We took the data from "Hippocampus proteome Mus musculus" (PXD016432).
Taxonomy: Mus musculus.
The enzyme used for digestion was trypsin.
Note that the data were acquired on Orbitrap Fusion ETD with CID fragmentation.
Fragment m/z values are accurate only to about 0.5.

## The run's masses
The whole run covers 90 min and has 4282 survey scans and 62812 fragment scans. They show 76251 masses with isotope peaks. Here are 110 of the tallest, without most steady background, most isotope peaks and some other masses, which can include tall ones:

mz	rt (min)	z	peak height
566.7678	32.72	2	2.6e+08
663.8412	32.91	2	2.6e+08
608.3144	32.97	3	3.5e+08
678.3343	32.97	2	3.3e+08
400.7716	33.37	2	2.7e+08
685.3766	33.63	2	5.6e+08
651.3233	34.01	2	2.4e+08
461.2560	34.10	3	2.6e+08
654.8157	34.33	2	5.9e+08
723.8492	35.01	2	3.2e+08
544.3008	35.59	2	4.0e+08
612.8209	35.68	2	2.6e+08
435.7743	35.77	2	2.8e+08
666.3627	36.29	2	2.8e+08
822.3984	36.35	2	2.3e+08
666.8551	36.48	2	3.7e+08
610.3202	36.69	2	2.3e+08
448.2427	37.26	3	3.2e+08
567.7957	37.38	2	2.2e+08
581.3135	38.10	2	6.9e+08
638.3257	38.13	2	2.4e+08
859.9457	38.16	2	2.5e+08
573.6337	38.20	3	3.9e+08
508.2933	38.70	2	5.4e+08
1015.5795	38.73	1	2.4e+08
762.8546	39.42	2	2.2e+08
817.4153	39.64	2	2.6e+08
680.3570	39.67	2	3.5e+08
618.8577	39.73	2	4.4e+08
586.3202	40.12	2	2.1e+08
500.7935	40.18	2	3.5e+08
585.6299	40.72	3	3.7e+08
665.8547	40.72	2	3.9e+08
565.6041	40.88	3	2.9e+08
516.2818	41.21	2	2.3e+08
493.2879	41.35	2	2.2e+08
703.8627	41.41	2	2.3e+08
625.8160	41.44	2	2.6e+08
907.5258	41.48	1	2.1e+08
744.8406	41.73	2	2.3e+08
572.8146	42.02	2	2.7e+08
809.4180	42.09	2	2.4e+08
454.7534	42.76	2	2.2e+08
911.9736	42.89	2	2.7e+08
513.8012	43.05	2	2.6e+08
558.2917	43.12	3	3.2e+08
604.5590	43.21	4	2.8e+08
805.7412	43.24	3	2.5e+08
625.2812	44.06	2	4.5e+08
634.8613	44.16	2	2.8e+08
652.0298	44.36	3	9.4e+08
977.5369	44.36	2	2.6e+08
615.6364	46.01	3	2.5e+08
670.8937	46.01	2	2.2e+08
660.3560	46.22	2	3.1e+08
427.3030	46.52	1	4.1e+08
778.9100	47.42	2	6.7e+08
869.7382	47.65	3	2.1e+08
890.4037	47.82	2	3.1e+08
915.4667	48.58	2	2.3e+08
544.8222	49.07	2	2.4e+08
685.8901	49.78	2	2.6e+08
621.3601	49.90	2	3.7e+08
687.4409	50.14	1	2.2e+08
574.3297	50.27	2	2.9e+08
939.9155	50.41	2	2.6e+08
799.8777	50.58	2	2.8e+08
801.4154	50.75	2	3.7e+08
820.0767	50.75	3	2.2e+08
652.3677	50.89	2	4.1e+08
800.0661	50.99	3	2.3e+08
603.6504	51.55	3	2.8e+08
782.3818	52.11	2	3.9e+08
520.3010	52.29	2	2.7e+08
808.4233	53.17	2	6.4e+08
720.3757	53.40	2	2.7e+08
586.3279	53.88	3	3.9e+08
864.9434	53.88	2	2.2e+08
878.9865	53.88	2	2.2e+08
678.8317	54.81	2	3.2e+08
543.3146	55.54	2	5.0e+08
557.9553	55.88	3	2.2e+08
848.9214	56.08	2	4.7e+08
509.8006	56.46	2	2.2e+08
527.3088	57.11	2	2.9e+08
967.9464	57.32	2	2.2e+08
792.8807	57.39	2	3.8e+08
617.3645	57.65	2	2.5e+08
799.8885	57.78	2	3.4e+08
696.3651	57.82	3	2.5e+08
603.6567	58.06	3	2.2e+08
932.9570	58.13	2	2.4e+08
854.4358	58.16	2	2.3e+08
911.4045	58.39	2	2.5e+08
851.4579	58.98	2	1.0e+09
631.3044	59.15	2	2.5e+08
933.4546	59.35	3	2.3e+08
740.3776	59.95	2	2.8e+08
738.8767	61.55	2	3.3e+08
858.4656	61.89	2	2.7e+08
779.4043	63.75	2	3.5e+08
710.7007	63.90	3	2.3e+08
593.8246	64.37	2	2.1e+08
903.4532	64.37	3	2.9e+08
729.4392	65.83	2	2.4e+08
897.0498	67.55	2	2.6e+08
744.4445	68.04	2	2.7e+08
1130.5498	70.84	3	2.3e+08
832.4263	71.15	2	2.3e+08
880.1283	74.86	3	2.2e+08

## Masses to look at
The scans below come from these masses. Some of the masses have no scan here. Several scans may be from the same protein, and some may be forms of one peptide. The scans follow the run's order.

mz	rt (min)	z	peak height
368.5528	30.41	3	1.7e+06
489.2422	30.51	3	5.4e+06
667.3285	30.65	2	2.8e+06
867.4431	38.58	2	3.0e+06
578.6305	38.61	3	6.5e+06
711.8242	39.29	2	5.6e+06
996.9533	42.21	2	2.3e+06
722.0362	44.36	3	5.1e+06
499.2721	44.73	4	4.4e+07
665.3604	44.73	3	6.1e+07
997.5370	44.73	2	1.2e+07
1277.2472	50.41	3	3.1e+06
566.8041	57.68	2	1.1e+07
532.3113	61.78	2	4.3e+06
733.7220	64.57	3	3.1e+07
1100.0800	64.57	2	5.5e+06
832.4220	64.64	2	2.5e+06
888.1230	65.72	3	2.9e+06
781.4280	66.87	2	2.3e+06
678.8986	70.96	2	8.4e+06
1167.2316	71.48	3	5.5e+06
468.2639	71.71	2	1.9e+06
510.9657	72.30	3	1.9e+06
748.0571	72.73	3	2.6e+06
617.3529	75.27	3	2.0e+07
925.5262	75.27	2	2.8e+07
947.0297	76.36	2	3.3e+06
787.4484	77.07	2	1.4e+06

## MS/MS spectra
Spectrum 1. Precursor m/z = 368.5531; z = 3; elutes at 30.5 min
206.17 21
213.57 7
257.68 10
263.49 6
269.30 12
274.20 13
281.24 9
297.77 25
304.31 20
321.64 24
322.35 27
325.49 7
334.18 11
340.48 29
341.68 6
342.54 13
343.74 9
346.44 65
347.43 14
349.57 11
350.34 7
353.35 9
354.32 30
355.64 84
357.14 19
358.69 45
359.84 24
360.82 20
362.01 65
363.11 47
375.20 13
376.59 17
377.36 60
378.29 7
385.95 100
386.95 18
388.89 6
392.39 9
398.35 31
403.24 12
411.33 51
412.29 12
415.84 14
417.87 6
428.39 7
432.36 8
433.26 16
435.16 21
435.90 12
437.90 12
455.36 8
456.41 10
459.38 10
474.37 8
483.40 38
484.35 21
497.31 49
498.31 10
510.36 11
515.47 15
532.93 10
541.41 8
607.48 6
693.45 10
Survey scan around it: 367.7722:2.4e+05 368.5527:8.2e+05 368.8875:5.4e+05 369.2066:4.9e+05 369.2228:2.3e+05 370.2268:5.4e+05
Putative IDs:
1. (carb)-SRPLPVHVR (prob. 60%)
From: Immunoglobulin superfamily member 8 (Igsf8, Q8R366), if the peptide is right
Ions assigned:
y3 411.33
b4 497.31
b5^2 297.77
y5^2 304.31
b7^2 415.84
y2 274.20
y3 iso1 412.29
y4 510.36
b6 693.45
b4 iso1 498.31
y8^3 325.49
y5 607.48

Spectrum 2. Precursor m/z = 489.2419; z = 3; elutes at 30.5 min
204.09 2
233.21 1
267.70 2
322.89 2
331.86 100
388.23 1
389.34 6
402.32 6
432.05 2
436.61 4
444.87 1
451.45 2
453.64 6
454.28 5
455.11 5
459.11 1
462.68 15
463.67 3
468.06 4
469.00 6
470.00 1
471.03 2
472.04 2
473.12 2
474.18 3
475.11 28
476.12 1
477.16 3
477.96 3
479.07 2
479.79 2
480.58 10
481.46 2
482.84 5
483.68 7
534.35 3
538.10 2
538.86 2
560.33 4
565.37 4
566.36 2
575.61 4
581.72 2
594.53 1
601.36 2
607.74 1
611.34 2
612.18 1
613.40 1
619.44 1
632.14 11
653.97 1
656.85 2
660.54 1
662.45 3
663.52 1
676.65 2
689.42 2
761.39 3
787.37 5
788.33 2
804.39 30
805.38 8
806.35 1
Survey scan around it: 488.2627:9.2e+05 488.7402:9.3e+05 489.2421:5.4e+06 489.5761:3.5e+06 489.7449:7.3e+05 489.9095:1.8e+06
Putative IDs:
1. (carb)-C(cam)LKDEDPYVRK (prob. 90%)
From: AP-2 complex subunit beta (Ap2b1, Q9DBG3) (or a close relative)
Ions assigned:
y5^2 331.86
b6 804.39
y10^2 632.14
b6 iso1 805.38
y3 402.32
y6^2 389.34
y9^2 575.61
b4 560.33
y4 565.37
y5 662.45
b7^2 451.45
b5 689.42
y4 iso1 566.36
y5 iso1 663.52

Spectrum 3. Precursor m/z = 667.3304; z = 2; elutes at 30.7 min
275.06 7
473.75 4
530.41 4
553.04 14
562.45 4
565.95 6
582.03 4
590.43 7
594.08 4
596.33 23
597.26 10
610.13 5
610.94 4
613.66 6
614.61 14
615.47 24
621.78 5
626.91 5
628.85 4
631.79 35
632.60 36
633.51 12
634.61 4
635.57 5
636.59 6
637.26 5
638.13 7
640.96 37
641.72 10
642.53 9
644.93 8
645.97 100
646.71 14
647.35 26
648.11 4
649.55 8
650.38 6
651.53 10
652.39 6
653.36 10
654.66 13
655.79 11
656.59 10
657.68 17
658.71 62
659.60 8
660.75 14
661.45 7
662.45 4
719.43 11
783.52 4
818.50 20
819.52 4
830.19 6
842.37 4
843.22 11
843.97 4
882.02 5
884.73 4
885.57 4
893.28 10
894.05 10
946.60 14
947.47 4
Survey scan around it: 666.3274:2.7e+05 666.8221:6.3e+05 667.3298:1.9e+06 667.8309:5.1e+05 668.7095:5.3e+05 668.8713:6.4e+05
Putative IDs:
1. (carb)-C(cam)AIKVEQSAER (prob. 85%)
From: AP-2 complex subunit beta (Ap2b1, Q9DBG3) (or a close relative)
Ions assigned:
prec-18^2 658.71
b5 615.47
y7 818.50
y8 946.60
y6 719.43
y5 590.43
b2 275.06
y7 iso1 819.52
y9^2 530.41
y8 iso1 947.47

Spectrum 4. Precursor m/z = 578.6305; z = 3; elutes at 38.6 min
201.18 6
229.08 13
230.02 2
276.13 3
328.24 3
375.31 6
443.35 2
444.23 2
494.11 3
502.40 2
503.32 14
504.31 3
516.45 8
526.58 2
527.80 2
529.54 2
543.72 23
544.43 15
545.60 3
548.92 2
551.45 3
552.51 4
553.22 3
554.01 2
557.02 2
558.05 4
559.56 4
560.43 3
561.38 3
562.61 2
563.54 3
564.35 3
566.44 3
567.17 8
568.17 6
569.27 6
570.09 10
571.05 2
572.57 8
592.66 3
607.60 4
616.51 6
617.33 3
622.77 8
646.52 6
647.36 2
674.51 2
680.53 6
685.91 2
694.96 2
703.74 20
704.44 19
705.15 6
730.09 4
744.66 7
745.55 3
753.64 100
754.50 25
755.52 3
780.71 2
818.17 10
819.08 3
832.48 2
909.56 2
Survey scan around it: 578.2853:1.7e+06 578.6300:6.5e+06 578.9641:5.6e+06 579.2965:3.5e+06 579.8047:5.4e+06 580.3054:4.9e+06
Putative IDs:
1. VEVDMEKAESLQVTR (prob. 99%)
From: Vesicle-fusing ATPase (Nsf, P46460)
Ions assigned:
y13^2 753.64
y6 or y12^2 703.74
y4 503.32
b2 229.08
y14^2 818.17
a2 201.18
b12^2 680.53
y3 375.31
y11^2 646.52
b13^2 730.09
b3 328.24
y4 iso1 504.31
y2 276.13
y7 832.48

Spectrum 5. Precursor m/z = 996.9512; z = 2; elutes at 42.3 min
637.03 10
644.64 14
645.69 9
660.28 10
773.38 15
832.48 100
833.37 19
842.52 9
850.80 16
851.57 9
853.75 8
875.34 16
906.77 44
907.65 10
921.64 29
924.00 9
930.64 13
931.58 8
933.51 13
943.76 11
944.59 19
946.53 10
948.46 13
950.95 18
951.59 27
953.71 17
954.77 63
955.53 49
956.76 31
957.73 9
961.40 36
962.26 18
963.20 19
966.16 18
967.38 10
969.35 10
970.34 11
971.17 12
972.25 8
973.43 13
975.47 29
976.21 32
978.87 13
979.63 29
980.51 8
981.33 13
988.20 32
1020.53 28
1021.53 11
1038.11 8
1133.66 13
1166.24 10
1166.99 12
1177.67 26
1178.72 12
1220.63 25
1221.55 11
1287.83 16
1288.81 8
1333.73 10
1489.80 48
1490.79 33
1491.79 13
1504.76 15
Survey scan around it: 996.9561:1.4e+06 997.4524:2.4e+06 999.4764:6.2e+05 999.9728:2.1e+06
Putative IDs:
1. (cam)-C(cam)PTDELSLSNC(cam)AVVNEK (prob. 35%)
From: Vesicle-fusing ATPase (Nsf, P46460), if the peptide is right
Ions assigned:
prec-18^2 988.20
y9 1020.53
y11 1220.63
b13 1504.76
b6 773.38
b8 973.43
y10 1133.66
y8 933.51
y9 iso1 1021.53
y11 iso1 1221.55
y12 1333.73
b5 660.28

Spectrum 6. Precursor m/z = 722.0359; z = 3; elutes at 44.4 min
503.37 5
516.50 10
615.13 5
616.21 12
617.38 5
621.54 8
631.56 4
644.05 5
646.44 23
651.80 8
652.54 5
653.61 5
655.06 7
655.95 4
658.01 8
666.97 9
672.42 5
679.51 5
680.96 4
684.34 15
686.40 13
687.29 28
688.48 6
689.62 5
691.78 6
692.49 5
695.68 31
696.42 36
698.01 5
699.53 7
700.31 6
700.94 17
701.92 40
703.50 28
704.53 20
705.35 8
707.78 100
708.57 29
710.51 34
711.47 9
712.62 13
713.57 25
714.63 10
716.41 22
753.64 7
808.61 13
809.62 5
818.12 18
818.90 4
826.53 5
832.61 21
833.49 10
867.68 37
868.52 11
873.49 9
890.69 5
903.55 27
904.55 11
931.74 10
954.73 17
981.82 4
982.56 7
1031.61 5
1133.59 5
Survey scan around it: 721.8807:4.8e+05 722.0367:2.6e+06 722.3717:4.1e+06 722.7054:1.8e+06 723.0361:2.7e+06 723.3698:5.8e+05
Against scan 4, this peptide measures about 430.22 Da heavier. Recurring here: scan 4's y4, y7, y11^2, y13^2 and y14^2.
Putative IDs:
1. (carb)-ASTKVEVDMEKAESLQVTR (prob. 75%)
From: Vesicle-fusing ATPase (Nsf, P46460), if the peptide is right
Ions assigned:
y15^2 867.68
y6 703.50
y8 903.55
y11^2 646.44
prec-18^3 716.41
y7 832.61
y14^2 818.12
y18^3 684.34
y6-17 686.40
y8 iso1 904.55
y7 iso1 833.49
y16^2 931.74
y9^2 516.50
b12^2 666.97
b8 873.49
y13^2 753.64
y4 503.37
b10 1133.59
y9 1031.61

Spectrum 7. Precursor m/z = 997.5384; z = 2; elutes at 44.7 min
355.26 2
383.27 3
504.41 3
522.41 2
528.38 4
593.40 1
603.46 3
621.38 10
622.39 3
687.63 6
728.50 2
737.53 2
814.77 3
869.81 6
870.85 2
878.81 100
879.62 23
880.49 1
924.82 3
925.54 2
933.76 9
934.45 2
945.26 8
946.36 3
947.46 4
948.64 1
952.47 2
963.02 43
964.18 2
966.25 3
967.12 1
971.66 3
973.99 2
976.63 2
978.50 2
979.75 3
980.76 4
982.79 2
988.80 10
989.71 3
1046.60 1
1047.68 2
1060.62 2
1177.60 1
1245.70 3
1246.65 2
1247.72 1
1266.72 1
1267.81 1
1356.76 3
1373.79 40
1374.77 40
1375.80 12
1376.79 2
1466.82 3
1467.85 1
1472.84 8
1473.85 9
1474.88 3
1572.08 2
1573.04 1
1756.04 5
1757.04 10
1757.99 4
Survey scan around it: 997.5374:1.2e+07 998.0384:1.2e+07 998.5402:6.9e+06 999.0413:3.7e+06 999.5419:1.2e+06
Putative IDs:
1. THPSVVPGC(cam)IAFSLPQRK (prob. 99%)
From: Vesicle-fusing ATPase (Nsf, P46460)
Ions assigned:
y16^2 878.81
y12 iso1 1374.77
y12 1373.79
prec-18^2 988.80
b6 621.38
y13 iso1 1473.85
y13 1472.84
y12^2 687.63
y16 1756.04
y4 528.38
b5-18 504.41
b6 iso1 622.39
b6-18 603.46
y12-17 1356.76
b14 1466.82
y6 728.50
b14 iso1 1467.85
b12 1266.72

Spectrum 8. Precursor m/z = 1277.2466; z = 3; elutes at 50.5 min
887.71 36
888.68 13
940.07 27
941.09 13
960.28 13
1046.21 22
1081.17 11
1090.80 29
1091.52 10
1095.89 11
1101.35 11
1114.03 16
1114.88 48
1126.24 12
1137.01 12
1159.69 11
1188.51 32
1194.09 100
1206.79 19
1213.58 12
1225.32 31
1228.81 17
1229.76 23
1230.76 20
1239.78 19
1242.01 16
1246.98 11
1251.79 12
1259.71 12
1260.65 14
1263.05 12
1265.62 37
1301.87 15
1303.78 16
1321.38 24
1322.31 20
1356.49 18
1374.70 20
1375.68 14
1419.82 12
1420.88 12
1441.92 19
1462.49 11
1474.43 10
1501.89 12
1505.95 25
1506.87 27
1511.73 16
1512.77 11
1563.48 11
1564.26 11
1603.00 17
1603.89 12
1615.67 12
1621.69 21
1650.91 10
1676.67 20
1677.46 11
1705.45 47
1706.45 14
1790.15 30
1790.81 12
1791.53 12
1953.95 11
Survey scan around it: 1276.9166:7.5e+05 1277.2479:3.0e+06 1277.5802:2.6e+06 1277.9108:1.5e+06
Putative IDs:
1. LHGLGPEDEGIYHC(cam)APSAWVQ(deam)HADYSWYQAGSAR (prob. 65%)
From: Immunoglobulin superfamily member 8 (Igsf8, Q8R366), if the peptide is right
Ions assigned:
y32^3 1194.09
y30^2 1705.45
y10 1188.51
y32^2 1790.15
b19^2 1046.21
b28^2 or a15 1621.69
y12 1374.70
y21^2 1206.79
y25^2 1441.92
y33^3 1239.78
y23^2 or y12-18 1356.49
b22^2 1228.81
y13 1511.73
y12 iso1 1375.68
y13 iso1 1512.77
b20^2 1095.89

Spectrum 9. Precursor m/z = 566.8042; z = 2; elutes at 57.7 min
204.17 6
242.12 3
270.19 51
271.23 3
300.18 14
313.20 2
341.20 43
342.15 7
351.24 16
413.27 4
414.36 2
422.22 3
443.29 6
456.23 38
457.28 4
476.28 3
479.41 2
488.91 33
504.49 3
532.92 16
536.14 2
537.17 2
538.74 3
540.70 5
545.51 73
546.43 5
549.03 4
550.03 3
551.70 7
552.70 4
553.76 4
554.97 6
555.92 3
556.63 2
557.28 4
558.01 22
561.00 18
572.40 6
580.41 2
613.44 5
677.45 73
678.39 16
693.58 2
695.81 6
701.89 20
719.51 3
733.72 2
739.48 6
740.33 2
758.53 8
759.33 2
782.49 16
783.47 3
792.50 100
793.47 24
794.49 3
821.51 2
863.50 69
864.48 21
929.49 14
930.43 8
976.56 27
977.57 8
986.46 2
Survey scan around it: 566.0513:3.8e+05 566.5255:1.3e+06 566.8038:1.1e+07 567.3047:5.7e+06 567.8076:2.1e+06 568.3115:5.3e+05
Putative IDs:
1. LEPVNAASFGK (prob. 35%)
From: DNA-binding protein RFX2 (Rfx2, P48379) (or a close relative), if the peptide is right
Ions assigned:
b7-18 or y7-17 677.45
prec-18^2 558.01
b8 782.49
y3 351.24
b9 929.49
b9 iso1 930.43
y2 204.17
b8 iso1 783.47
y6 580.41
b10 986.46

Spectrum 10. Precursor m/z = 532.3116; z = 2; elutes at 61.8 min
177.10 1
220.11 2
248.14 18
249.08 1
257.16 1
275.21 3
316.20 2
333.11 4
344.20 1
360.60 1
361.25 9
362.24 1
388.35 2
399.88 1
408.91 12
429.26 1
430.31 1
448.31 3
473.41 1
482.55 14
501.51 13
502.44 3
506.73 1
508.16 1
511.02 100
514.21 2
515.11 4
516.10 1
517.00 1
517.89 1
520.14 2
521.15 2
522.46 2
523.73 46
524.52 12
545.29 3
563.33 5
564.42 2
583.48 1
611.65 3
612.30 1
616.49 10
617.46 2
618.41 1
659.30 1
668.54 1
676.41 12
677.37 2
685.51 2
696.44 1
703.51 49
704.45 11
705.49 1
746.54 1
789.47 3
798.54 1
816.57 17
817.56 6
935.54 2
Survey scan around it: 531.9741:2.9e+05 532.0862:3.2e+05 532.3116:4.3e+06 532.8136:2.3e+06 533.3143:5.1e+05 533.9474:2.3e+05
Putative IDs:
1. (carb)-GFLSDLLKK (prob. 85%)
From: Calretinin (Calb2, Q08331)
Ions assigned:
y6 703.51
prec-18^2 523.73
b2 248.14
y7 816.57
y8^2 482.55
y4 501.51
b6 676.41
y7^2 408.91
y6 iso1 704.45
y5 616.49
b3 361.25
y7 iso1 817.56
b5 563.33
a3 333.11
y2 275.21
y4 iso1 502.44
b4 448.31
b7 789.47
b5-18 545.29
y5 iso1 617.46
y3 388.35
y6-18 685.51
a2 220.11
b5 iso1 564.42
b6 iso1 677.37
b3 iso1 362.24

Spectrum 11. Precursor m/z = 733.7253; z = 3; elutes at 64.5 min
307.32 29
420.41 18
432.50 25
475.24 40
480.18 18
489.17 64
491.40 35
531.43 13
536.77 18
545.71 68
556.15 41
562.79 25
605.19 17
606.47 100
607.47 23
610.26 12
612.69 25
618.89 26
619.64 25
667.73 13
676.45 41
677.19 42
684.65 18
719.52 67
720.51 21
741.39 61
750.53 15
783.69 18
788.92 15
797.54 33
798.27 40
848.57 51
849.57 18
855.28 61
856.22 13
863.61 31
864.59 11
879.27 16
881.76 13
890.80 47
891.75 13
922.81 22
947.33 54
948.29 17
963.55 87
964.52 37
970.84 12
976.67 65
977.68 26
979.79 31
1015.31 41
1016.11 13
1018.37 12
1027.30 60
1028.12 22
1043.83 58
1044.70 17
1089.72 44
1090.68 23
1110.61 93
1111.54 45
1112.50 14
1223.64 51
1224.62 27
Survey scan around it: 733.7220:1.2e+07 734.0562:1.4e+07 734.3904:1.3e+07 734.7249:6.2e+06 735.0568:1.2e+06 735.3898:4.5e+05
Putative IDs:
1. LGANSGLHIIIFDEIDAIC(cam)K (prob. 99%)
From: Vesicle-fusing ATPase (Nsf, P46460)
Ions assigned:
y5 606.47
y9 1110.61
y8 963.55
b11^2 545.71
y6 719.52
b10 976.67
b10^2 489.17
b14^2 741.39
b16^2 855.28
b19^2 1027.30
y19^2 1043.83
b18^2 947.33
y10 1223.64
y7 848.57
b17^2 890.80
y9 iso1 1111.54
b11 1089.72
b13^2 676.45
y18^2 1015.31
y8 iso1 964.52
y4 491.40
b15^2 797.54
y17^2 979.79
b9 863.61
y2 307.32
y10 iso1 1224.62
b10 iso1 977.68
b12^2 618.89
b9^2 432.50
y10^2 612.69
b11 iso1 1090.68
y5 iso1 607.47
y16^2 922.81
y6 iso1 720.51
y7 iso1 849.57
y3 420.41
y15^2 879.27
b8 750.53
b17-18^2 881.76
b19-18^2 1018.37
b9 iso1 864.59

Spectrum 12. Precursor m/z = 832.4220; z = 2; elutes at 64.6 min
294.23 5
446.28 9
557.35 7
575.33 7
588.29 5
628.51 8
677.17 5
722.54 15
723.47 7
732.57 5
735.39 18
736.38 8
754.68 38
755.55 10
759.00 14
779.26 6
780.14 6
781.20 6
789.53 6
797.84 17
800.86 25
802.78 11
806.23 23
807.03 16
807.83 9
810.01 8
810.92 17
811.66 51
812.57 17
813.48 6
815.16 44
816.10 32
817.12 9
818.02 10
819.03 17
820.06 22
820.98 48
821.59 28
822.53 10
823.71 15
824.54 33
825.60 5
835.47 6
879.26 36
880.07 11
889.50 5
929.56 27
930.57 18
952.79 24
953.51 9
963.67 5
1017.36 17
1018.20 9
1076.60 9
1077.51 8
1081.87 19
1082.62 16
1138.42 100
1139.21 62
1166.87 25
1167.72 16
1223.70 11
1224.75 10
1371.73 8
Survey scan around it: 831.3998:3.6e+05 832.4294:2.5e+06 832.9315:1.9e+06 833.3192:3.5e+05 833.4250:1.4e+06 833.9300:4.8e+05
Putative IDs:
1. (carb)-LHFFM(ox)PGFAPLTAR (prob. 35%)
From: Tubulin beta-3 chain (Tubb3, Q9ERD7) (or a close relative), if the peptide is right
Ions assigned:
y13^2 754.68
y9 929.56
y9 iso1 930.57
b5 735.39
prec-18^2 823.71
y11 1223.70
y11 iso1 1224.75
y10 1076.60
y6 628.51
b5 iso1 736.38
y5 557.35
b2 294.23
b4 588.29
b7 889.50

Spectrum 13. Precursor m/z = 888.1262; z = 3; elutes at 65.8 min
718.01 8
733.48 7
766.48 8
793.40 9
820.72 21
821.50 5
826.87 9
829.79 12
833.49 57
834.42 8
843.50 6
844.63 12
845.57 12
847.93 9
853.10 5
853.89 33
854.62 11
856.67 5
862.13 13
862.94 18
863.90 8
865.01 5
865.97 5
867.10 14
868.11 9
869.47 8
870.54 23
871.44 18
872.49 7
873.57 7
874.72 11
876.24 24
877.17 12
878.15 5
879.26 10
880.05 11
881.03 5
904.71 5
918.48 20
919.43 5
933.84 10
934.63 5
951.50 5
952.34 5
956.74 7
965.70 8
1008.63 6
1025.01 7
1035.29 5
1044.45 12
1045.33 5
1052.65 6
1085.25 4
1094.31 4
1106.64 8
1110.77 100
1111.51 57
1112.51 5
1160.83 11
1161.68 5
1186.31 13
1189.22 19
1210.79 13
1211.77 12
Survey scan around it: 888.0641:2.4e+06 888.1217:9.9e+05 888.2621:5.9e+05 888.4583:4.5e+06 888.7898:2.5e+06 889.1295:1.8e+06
Putative IDs:
1. LATPTYGDLNH(cam)LVSATMSGVTTSLR (prob. 20%)
2. (cam)-LATPTYGDLNHLVSATMSGVTTSLR (prob. 5%)
These differ only in where the modification sits.
From: Tubulin beta-3 chain (Tubb3, Q9ERD7), if the peptide is right
Ions assigned (top candidate):
y22^2 1189.22
y12 1210.79
y12 iso1 1211.77
y22^3 793.40
y7 733.48
y10 1052.65
y19^2 1008.63
y16^2 865.97
y9 951.50

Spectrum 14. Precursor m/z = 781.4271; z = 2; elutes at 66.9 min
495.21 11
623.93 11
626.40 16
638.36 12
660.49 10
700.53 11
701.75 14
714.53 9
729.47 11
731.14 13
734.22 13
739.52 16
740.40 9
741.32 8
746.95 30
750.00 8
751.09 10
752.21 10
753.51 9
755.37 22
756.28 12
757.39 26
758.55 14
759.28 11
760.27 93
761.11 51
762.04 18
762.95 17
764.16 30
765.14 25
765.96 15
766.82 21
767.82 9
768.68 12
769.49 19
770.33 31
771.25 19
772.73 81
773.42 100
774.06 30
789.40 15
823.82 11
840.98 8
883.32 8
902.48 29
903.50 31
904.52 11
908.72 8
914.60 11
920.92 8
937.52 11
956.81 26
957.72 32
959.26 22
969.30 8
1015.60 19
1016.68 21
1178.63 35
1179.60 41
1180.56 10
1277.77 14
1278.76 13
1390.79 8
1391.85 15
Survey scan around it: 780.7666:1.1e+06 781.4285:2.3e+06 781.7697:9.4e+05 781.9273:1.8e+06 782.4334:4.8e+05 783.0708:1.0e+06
Putative IDs:
1. (carb)-KLVYLYLMNYAK (prob. 40%)
From: AP-2 complex subunit beta (Ap2b1, Q9DBG3) (or a close relative), if the peptide is right
Ions assigned:
prec-18^2 772.73
y9 1178.63
y7 902.48
y8 1015.60
y6 739.52
y5 626.40
y10 1277.77
y10 iso1 1278.76
y4 495.21
b5 660.49
y6 iso1 740.40
y11 1390.79

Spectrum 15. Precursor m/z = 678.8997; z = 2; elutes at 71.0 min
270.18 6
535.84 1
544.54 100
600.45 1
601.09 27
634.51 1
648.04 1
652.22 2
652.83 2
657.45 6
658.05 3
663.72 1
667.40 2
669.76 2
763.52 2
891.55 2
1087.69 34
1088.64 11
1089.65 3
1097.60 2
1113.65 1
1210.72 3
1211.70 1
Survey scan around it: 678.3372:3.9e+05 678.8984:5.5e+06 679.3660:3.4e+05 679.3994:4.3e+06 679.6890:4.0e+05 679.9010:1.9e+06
Putative IDs:
1. (carb)-LLPVQENFLLK (prob. 85%)
From: Calretinin (Calb2, Q08331) (or a close relative)
Ions assigned:
y9^2 544.54
y9 1087.69
y10^2 601.09
y9 iso1 1088.64
b2 270.18
b10 1210.72
y7 891.55
b9 1097.60
b10 iso1 1211.70

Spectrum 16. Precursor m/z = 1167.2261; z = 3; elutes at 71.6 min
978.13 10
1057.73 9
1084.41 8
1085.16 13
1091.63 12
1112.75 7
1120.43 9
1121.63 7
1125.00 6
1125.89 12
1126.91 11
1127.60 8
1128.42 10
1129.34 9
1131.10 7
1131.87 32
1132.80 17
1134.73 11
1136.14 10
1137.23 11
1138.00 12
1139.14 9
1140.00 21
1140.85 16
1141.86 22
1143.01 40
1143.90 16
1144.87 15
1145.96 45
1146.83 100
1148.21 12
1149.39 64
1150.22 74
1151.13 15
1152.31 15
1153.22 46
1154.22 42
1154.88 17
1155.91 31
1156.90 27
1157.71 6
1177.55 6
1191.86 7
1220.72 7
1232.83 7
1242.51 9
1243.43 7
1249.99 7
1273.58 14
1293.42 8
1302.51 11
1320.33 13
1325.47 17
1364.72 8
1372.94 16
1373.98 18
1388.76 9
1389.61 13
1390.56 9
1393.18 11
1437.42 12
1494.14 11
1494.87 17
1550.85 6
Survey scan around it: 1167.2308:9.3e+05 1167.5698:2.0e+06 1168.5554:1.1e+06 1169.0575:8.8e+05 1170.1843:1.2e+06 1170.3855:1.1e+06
Putative IDs:
1. LLTALNEC(cam)TEWGQIFILDC(cam)LSNYNPKDDR via the M+1 peak (prob. 30%)
2. LLTALNEC(cam)TEWGQIFILDC(cam)LSN(deam)YNPKDDR (prob. 10%)
3. LLTALNEC(cam)TEWGQIFILDC(cam)LSNYN(deam)PKDDR (prob. 10%)
4. LLTALNEC(cam)TEWGQ(deam)IFILDC(cam)LSNYNPKDDR (prob. 10%)
From: AP-2 complex subunit beta (Ap2b1, Q9DBG3), if the peptide is right
Ions assigned (top candidate):
y22^2 1372.94
y23^2 1437.42
y24^2 1494.14
b12 1388.76
b10-18 1127.60
y18^2 1084.41
y19^2 1177.55
y25^2 1550.85

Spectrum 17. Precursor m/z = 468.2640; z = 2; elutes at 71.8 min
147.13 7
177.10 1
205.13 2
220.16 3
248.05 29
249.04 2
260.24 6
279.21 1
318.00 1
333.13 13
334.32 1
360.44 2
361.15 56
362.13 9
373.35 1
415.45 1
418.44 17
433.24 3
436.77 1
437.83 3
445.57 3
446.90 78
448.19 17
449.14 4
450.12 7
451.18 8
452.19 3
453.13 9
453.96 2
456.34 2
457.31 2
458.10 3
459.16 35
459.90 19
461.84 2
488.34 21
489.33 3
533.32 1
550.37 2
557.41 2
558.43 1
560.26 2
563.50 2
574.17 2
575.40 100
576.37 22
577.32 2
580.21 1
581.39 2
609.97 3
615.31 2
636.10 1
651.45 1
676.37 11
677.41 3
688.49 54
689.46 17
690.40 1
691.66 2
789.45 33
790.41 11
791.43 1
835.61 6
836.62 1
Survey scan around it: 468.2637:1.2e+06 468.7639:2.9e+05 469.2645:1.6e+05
Compared with scan 10, this peptide measures about 128.10 Da lighter. Shared peaks include scan 10's b2, b3, b4, b6 and b7. Shifted by that mass: scan 10's y2 to 147.13 (y1 here), y3 to 260.24 (y2 here), y5 to 488.34 (y4 here), y6 to 575.40 (y5 here), y7 to 688.49 (y6 here).
Putative IDs:
1. (carb)-GFLSDLLK (prob. 90%)
From: Calretinin (Calb2, Q08331)
Ions assigned:
y5 575.40
b3 361.15
y6 688.49
prec-18^2 459.16
b7 789.45
b2 248.05
y5 iso1 576.37
y4 488.34
b4 448.19
y6 iso1 689.46
y7^2 418.44
a3 333.13
b7 iso1 790.41
b6 676.37
b3 iso1 362.13
y1 147.13
y7 835.61
y2 260.24
b4 iso1 449.14
y4 iso1 489.33
b6 iso1 677.41
a2 220.16
y5-18 557.41
y7 iso1 836.62

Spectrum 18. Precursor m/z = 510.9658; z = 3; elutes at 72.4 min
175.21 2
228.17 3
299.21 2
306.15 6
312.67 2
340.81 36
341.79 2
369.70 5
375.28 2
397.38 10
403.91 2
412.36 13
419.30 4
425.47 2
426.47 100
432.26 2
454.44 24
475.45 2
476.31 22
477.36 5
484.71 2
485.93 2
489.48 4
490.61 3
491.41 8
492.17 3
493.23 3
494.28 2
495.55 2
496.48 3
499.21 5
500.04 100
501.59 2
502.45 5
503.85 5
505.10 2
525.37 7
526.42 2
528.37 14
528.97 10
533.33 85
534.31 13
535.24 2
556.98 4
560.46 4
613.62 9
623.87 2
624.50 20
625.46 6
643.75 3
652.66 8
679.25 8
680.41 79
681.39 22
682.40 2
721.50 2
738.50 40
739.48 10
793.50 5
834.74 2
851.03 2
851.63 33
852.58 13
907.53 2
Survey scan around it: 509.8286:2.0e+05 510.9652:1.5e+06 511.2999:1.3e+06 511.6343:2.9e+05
Putative IDs:
1. VQAILVNIFGGIMR (prob. 99%)
From: Succinate--CoA ligase [ADP-forming] subunit beta, mitochondrial (Sucla2, Q9Z2I9)
Ions assigned:
b8^2 426.47
b9^2 500.04
y5 533.33
y6 680.41
b7 738.50
y6^2 340.81
b8 851.63
y8^2 454.44
y6 iso1 681.39
y4 476.31
b6 624.50
b10^2 528.37
y5 iso1 534.31
b4 412.36
b8 iso1 852.58
b7 iso1 739.48
y7^2 397.38
b12^2 613.62
y12^2 652.66
b5 525.37
y2 306.15
b6 iso1 625.46
b7^2 369.70
y7 793.50
y4 iso1 477.36
y9^2 503.85
b11^2 556.98
y10^2 560.46
y3 419.30
b2 228.17
y1 175.21
y8 907.53
b5 iso1 526.42
b3 299.21

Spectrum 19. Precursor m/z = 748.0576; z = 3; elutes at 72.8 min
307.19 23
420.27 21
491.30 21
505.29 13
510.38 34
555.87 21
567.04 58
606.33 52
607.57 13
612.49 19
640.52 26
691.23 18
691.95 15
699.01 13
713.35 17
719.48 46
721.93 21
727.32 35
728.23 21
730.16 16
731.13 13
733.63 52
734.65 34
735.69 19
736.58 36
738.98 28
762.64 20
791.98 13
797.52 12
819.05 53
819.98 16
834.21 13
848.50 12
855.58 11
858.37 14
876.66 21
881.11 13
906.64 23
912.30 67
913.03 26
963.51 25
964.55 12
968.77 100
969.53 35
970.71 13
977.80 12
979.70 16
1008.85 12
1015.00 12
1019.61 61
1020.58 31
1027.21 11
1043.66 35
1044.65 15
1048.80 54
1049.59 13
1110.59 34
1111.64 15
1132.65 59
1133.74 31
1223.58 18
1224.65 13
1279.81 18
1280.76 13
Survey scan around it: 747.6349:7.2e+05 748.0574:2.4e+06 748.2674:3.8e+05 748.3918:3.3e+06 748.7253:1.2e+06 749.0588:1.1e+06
Relative to scan 11, this peptide measures about 43.00 Da heavier. Recurring here: scan 11's y7, y8, y9, y10, y10^2, y17^2, y18^2 and y19^2. Moved by the same mass, divided by the ion's charge: scan 11's b9 to 906.64, b10 to 1019.61, b10^2 to 510.38, b11 to 1132.65, b11^2 to 567.04.
Putative IDs:
1. (carb)-LGANSGLHIIIFDEIDAIC(cam)K (prob. 85%)
From: Vesicle-fusing ATPase (Nsf, P46460)
Ions assigned:
b18^2 968.77
b17^2 912.30
b10 1019.61
b11 1132.65
b11^2 567.04
b19^2 1048.80
b15^2 819.05
y5 606.33
y6 719.48
y19^2 1043.66
y9 1110.59
b10^2 510.38
b11 iso1 1133.74
b10 iso1 1020.58
b12^2 640.52
y8 963.51
y2 307.19
b9 906.64
b16^2 876.66
y4 491.30
y9^2 555.87
y3 420.27
b14^2 762.64
y10^2 612.49
y10 1223.58
b12 1279.81
y17^2 979.70
y9 iso1 1111.64
b12 iso1 1280.76
y10 iso1 1224.65
y7 848.50
y18^2 1015.00
y8 iso1 964.55

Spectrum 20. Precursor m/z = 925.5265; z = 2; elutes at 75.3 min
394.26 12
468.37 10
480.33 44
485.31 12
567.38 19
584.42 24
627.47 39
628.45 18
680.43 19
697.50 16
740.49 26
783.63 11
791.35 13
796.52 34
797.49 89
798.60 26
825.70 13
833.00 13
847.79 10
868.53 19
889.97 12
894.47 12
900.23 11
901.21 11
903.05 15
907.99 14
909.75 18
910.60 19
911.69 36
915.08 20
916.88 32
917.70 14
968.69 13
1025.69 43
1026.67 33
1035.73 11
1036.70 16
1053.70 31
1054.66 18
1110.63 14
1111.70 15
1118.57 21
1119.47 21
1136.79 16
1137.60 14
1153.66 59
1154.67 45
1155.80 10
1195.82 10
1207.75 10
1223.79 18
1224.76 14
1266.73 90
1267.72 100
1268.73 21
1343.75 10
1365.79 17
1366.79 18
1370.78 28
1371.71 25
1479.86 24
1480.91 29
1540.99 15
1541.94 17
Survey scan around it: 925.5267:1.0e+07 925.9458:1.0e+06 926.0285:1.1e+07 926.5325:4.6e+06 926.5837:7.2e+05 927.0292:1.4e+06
Putative IDs:
1. VSALNVLQDLGLFGLYK (prob. 99%)
From: Electrogenic aspartate/glutamate antiporter SLC25A12, mitochondrial (Slc25a12, Q8BH59)
Ions assigned:
y11 1266.73
y7 797.49
y10 1153.66
y10 iso1 1154.67
y4 480.33
y9 1025.69
y5 627.47
y9 iso1 1026.67
prec-18^2 916.88
b10 1053.70
b13 1370.78
y6 740.49
y7 iso1 798.60
b13 iso1 1371.71
b6 584.42
y13 1479.86
b7-17 680.43
y8 910.60
b6-17 567.38
b12 1223.79
b10 iso1 1054.66
y5 iso1 628.45
y12 iso1 1366.79
b15 iso1 1541.94
y12 1365.79
b7 697.50
b10-17 1036.70
b15 1540.99
b12 iso1 1224.76
b11 1110.63
b5 485.31
b5-17 468.37

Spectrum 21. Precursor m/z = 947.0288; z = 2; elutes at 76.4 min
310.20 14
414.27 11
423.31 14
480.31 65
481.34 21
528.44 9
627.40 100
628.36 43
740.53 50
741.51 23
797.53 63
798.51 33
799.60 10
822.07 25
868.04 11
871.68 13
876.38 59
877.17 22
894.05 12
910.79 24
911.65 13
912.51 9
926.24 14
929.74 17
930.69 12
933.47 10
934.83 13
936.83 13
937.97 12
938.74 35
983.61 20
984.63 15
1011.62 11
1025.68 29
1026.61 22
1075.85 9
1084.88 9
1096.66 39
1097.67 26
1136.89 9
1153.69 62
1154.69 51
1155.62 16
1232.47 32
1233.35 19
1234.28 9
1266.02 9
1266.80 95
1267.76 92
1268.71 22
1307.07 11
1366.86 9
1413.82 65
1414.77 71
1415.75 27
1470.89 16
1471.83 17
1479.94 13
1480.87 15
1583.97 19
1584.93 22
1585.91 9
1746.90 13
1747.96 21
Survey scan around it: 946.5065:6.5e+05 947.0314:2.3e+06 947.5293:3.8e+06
Against scan 20, the neutral mass is about 43.00 Da heavier. The peaks in common include scan 20's y4, y7, y9, y10, y11 and y13. Shifted by that mass: scan 20's b5 to 528.44, b10 to 1096.66, b13 to 1413.82, b15 to 1583.97.
Putative IDs:
1. (carb)-VSALNVLQDLGLFGLYK (prob. 90%)
From: Electrogenic aspartate/glutamate antiporter SLC25A12, mitochondrial (Slc25a12, Q8BH59)
Ions assigned:
y5 or b6 627.40
y11 1266.80
y11 iso1 1267.76
b13 iso1 1414.77
b13 1413.82
y4 480.31
y7 797.53
y10 1153.69
y16^2 876.38
y10 iso1 1154.69
y6 or b7 740.53
b10 1096.66
y7 iso1 798.51
y9 1025.68
b10 iso1 1097.67
y9 iso1 1026.61
b15 iso1 1584.93
y4 iso1 481.34
b9 983.61
b15 1583.97
b14 iso1 1471.83
b14 1470.89
b9 iso1 984.63
y2 310.20
y3 423.31
b16 1746.90
y13 1479.94
b4 414.27
b5 528.44

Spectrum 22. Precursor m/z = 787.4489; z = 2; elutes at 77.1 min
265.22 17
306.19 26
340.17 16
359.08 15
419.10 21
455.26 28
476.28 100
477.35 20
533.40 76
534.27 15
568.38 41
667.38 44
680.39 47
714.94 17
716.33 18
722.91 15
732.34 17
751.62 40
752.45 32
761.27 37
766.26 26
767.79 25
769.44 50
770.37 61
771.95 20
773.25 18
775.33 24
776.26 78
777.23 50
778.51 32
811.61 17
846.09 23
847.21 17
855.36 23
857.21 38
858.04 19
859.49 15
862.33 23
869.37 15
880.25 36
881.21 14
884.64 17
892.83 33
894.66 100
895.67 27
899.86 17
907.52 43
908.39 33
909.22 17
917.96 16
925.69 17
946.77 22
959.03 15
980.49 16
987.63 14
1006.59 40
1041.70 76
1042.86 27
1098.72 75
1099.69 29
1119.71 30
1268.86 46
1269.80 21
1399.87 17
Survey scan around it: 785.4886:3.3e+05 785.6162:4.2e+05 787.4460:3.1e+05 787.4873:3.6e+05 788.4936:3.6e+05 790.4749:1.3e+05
Against scan 18, this peptide measures about 43.01 Da heavier. Shared peaks include that scan's y2, y4, y5, y6 and y8. Moved by the same mass: that scan's b4 to 455.26, b5 to 568.38, b6 to 667.38, b8 to 894.66.
Putative IDs:
1. (carb)-VQAILVNIFGGIMR (prob. 90%)
From: Succinate--CoA ligase [ADP-forming] subunit beta, mitochondrial (Sucla2, Q9Z2I9)
Ions assigned:
y4 476.28
b8 894.66
y5 533.40
b9 1041.70
b10 1098.72
y6 680.39
b12 1268.86
b6 667.38
y8 907.52
b5 568.38
y9 1006.59
prec-18^2 778.51
y10 1119.71
b10 iso1 1099.69
b4 455.26
b8 iso1 895.67
b9 iso1 1042.86
y2 306.19
b12 iso1 1269.80
y4 iso1 477.35
b13 1399.87
y5 iso1 534.27

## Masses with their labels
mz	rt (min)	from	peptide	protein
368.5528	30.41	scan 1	(carb)-SRPLPVHVR (uncertain)	Igsf8, if the peptide is right
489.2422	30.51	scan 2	(carb)-C(cam)LKDEDPYVRK	Ap2b1 (or a close relative)
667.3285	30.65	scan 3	(carb)-C(cam)AIKVEQSAER	Ap2b1 (or a close relative)
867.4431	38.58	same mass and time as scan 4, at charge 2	VEVDMEKAESLQVTR	Nsf
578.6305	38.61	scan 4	VEVDMEKAESLQVTR	Nsf
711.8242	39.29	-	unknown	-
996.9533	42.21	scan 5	(cam)-C(cam)PTDELSLSNC(cam)AVVNEK (only a guess)	Nsf, if the peptide is right
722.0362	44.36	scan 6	(carb)-ASTKVEVDMEKAESLQVTR (uncertain)	Nsf, if the peptide is right
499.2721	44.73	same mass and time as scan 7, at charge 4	THPSVVPGC(cam)IAFSLPQRK	Nsf
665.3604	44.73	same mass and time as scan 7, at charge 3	THPSVVPGC(cam)IAFSLPQRK	Nsf
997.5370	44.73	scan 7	THPSVVPGC(cam)IAFSLPQRK	Nsf
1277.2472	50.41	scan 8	LHGLGPEDEGIYHC(cam)APSAWVQ(deam)HADYSWYQAGSAR (uncertain)	Igsf8, if the peptide is right
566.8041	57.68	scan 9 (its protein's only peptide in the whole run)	LEPVNAASFGK (only a guess)	Rfx2 (or a close relative), if the peptide is right (rests on one peptide)
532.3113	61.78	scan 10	(carb)-GFLSDLLKK	Calb2
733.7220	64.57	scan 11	LGANSGLHIIIFDEIDAIC(cam)K	Nsf
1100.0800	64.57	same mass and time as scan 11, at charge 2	LGANSGLHIIIFDEIDAIC(cam)K	Nsf
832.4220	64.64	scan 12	(carb)-LHFFM(ox)PGFAPLTAR (only a guess)	Tubb3 (or a close relative), if the peptide is right
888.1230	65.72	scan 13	LATPTYGDLNH(cam)LVSATMSGVTTSLR (only a guess)	Tubb3, if the peptide is right
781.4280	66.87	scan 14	(carb)-KLVYLYLMNYAK (only a guess)	Ap2b1 (or a close relative), if the peptide is right
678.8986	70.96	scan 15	(carb)-LLPVQENFLLK	Calb2 (or a close relative)
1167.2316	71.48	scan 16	LLTALNEC(cam)TEWGQIFILDC(cam)LSNYNPKDDR via the M+1 peak (only a guess)	Ap2b1, if the peptide is right
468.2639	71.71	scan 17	(carb)-GFLSDLLK	Calb2
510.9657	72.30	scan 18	VQAILVNIFGGIMR	Sucla2
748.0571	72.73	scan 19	(carb)-LGANSGLHIIIFDEIDAIC(cam)K	Nsf
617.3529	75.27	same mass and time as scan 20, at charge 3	VSALNVLQDLGLFGLYK	Slc25a12
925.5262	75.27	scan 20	VSALNVLQDLGLFGLYK	Slc25a12
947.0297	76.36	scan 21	(carb)-VSALNVLQDLGLFGLYK	Slc25a12
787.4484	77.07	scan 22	(carb)-VQAILVNIFGGIMR	Sucla2

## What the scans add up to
- Scans 2 and 3: 2 peptides of AP-2 complex subunit beta (Ap2b1, Q9DBG3). These scans cover residues 129-139 and 380-390 of its 937 residues. Each could also come from a close relative. Scans 14 and 16 may belong here too.
- Scans 4, 7, 11 and 19: 3 peptides of Vesicle-fusing ATPase (Nsf, P46460). These scans cover residues 51-68, 316-335 and 463-477 of its 744 residues. Scans 5 and 6 may belong here too.
- Scans 10, 15 and 17: 3 peptides of Calretinin (Calb2, Q08331). These scans cover residues 134-142 and 179-189 of its 271 residues. 1 of the peptides could also come from a close relative.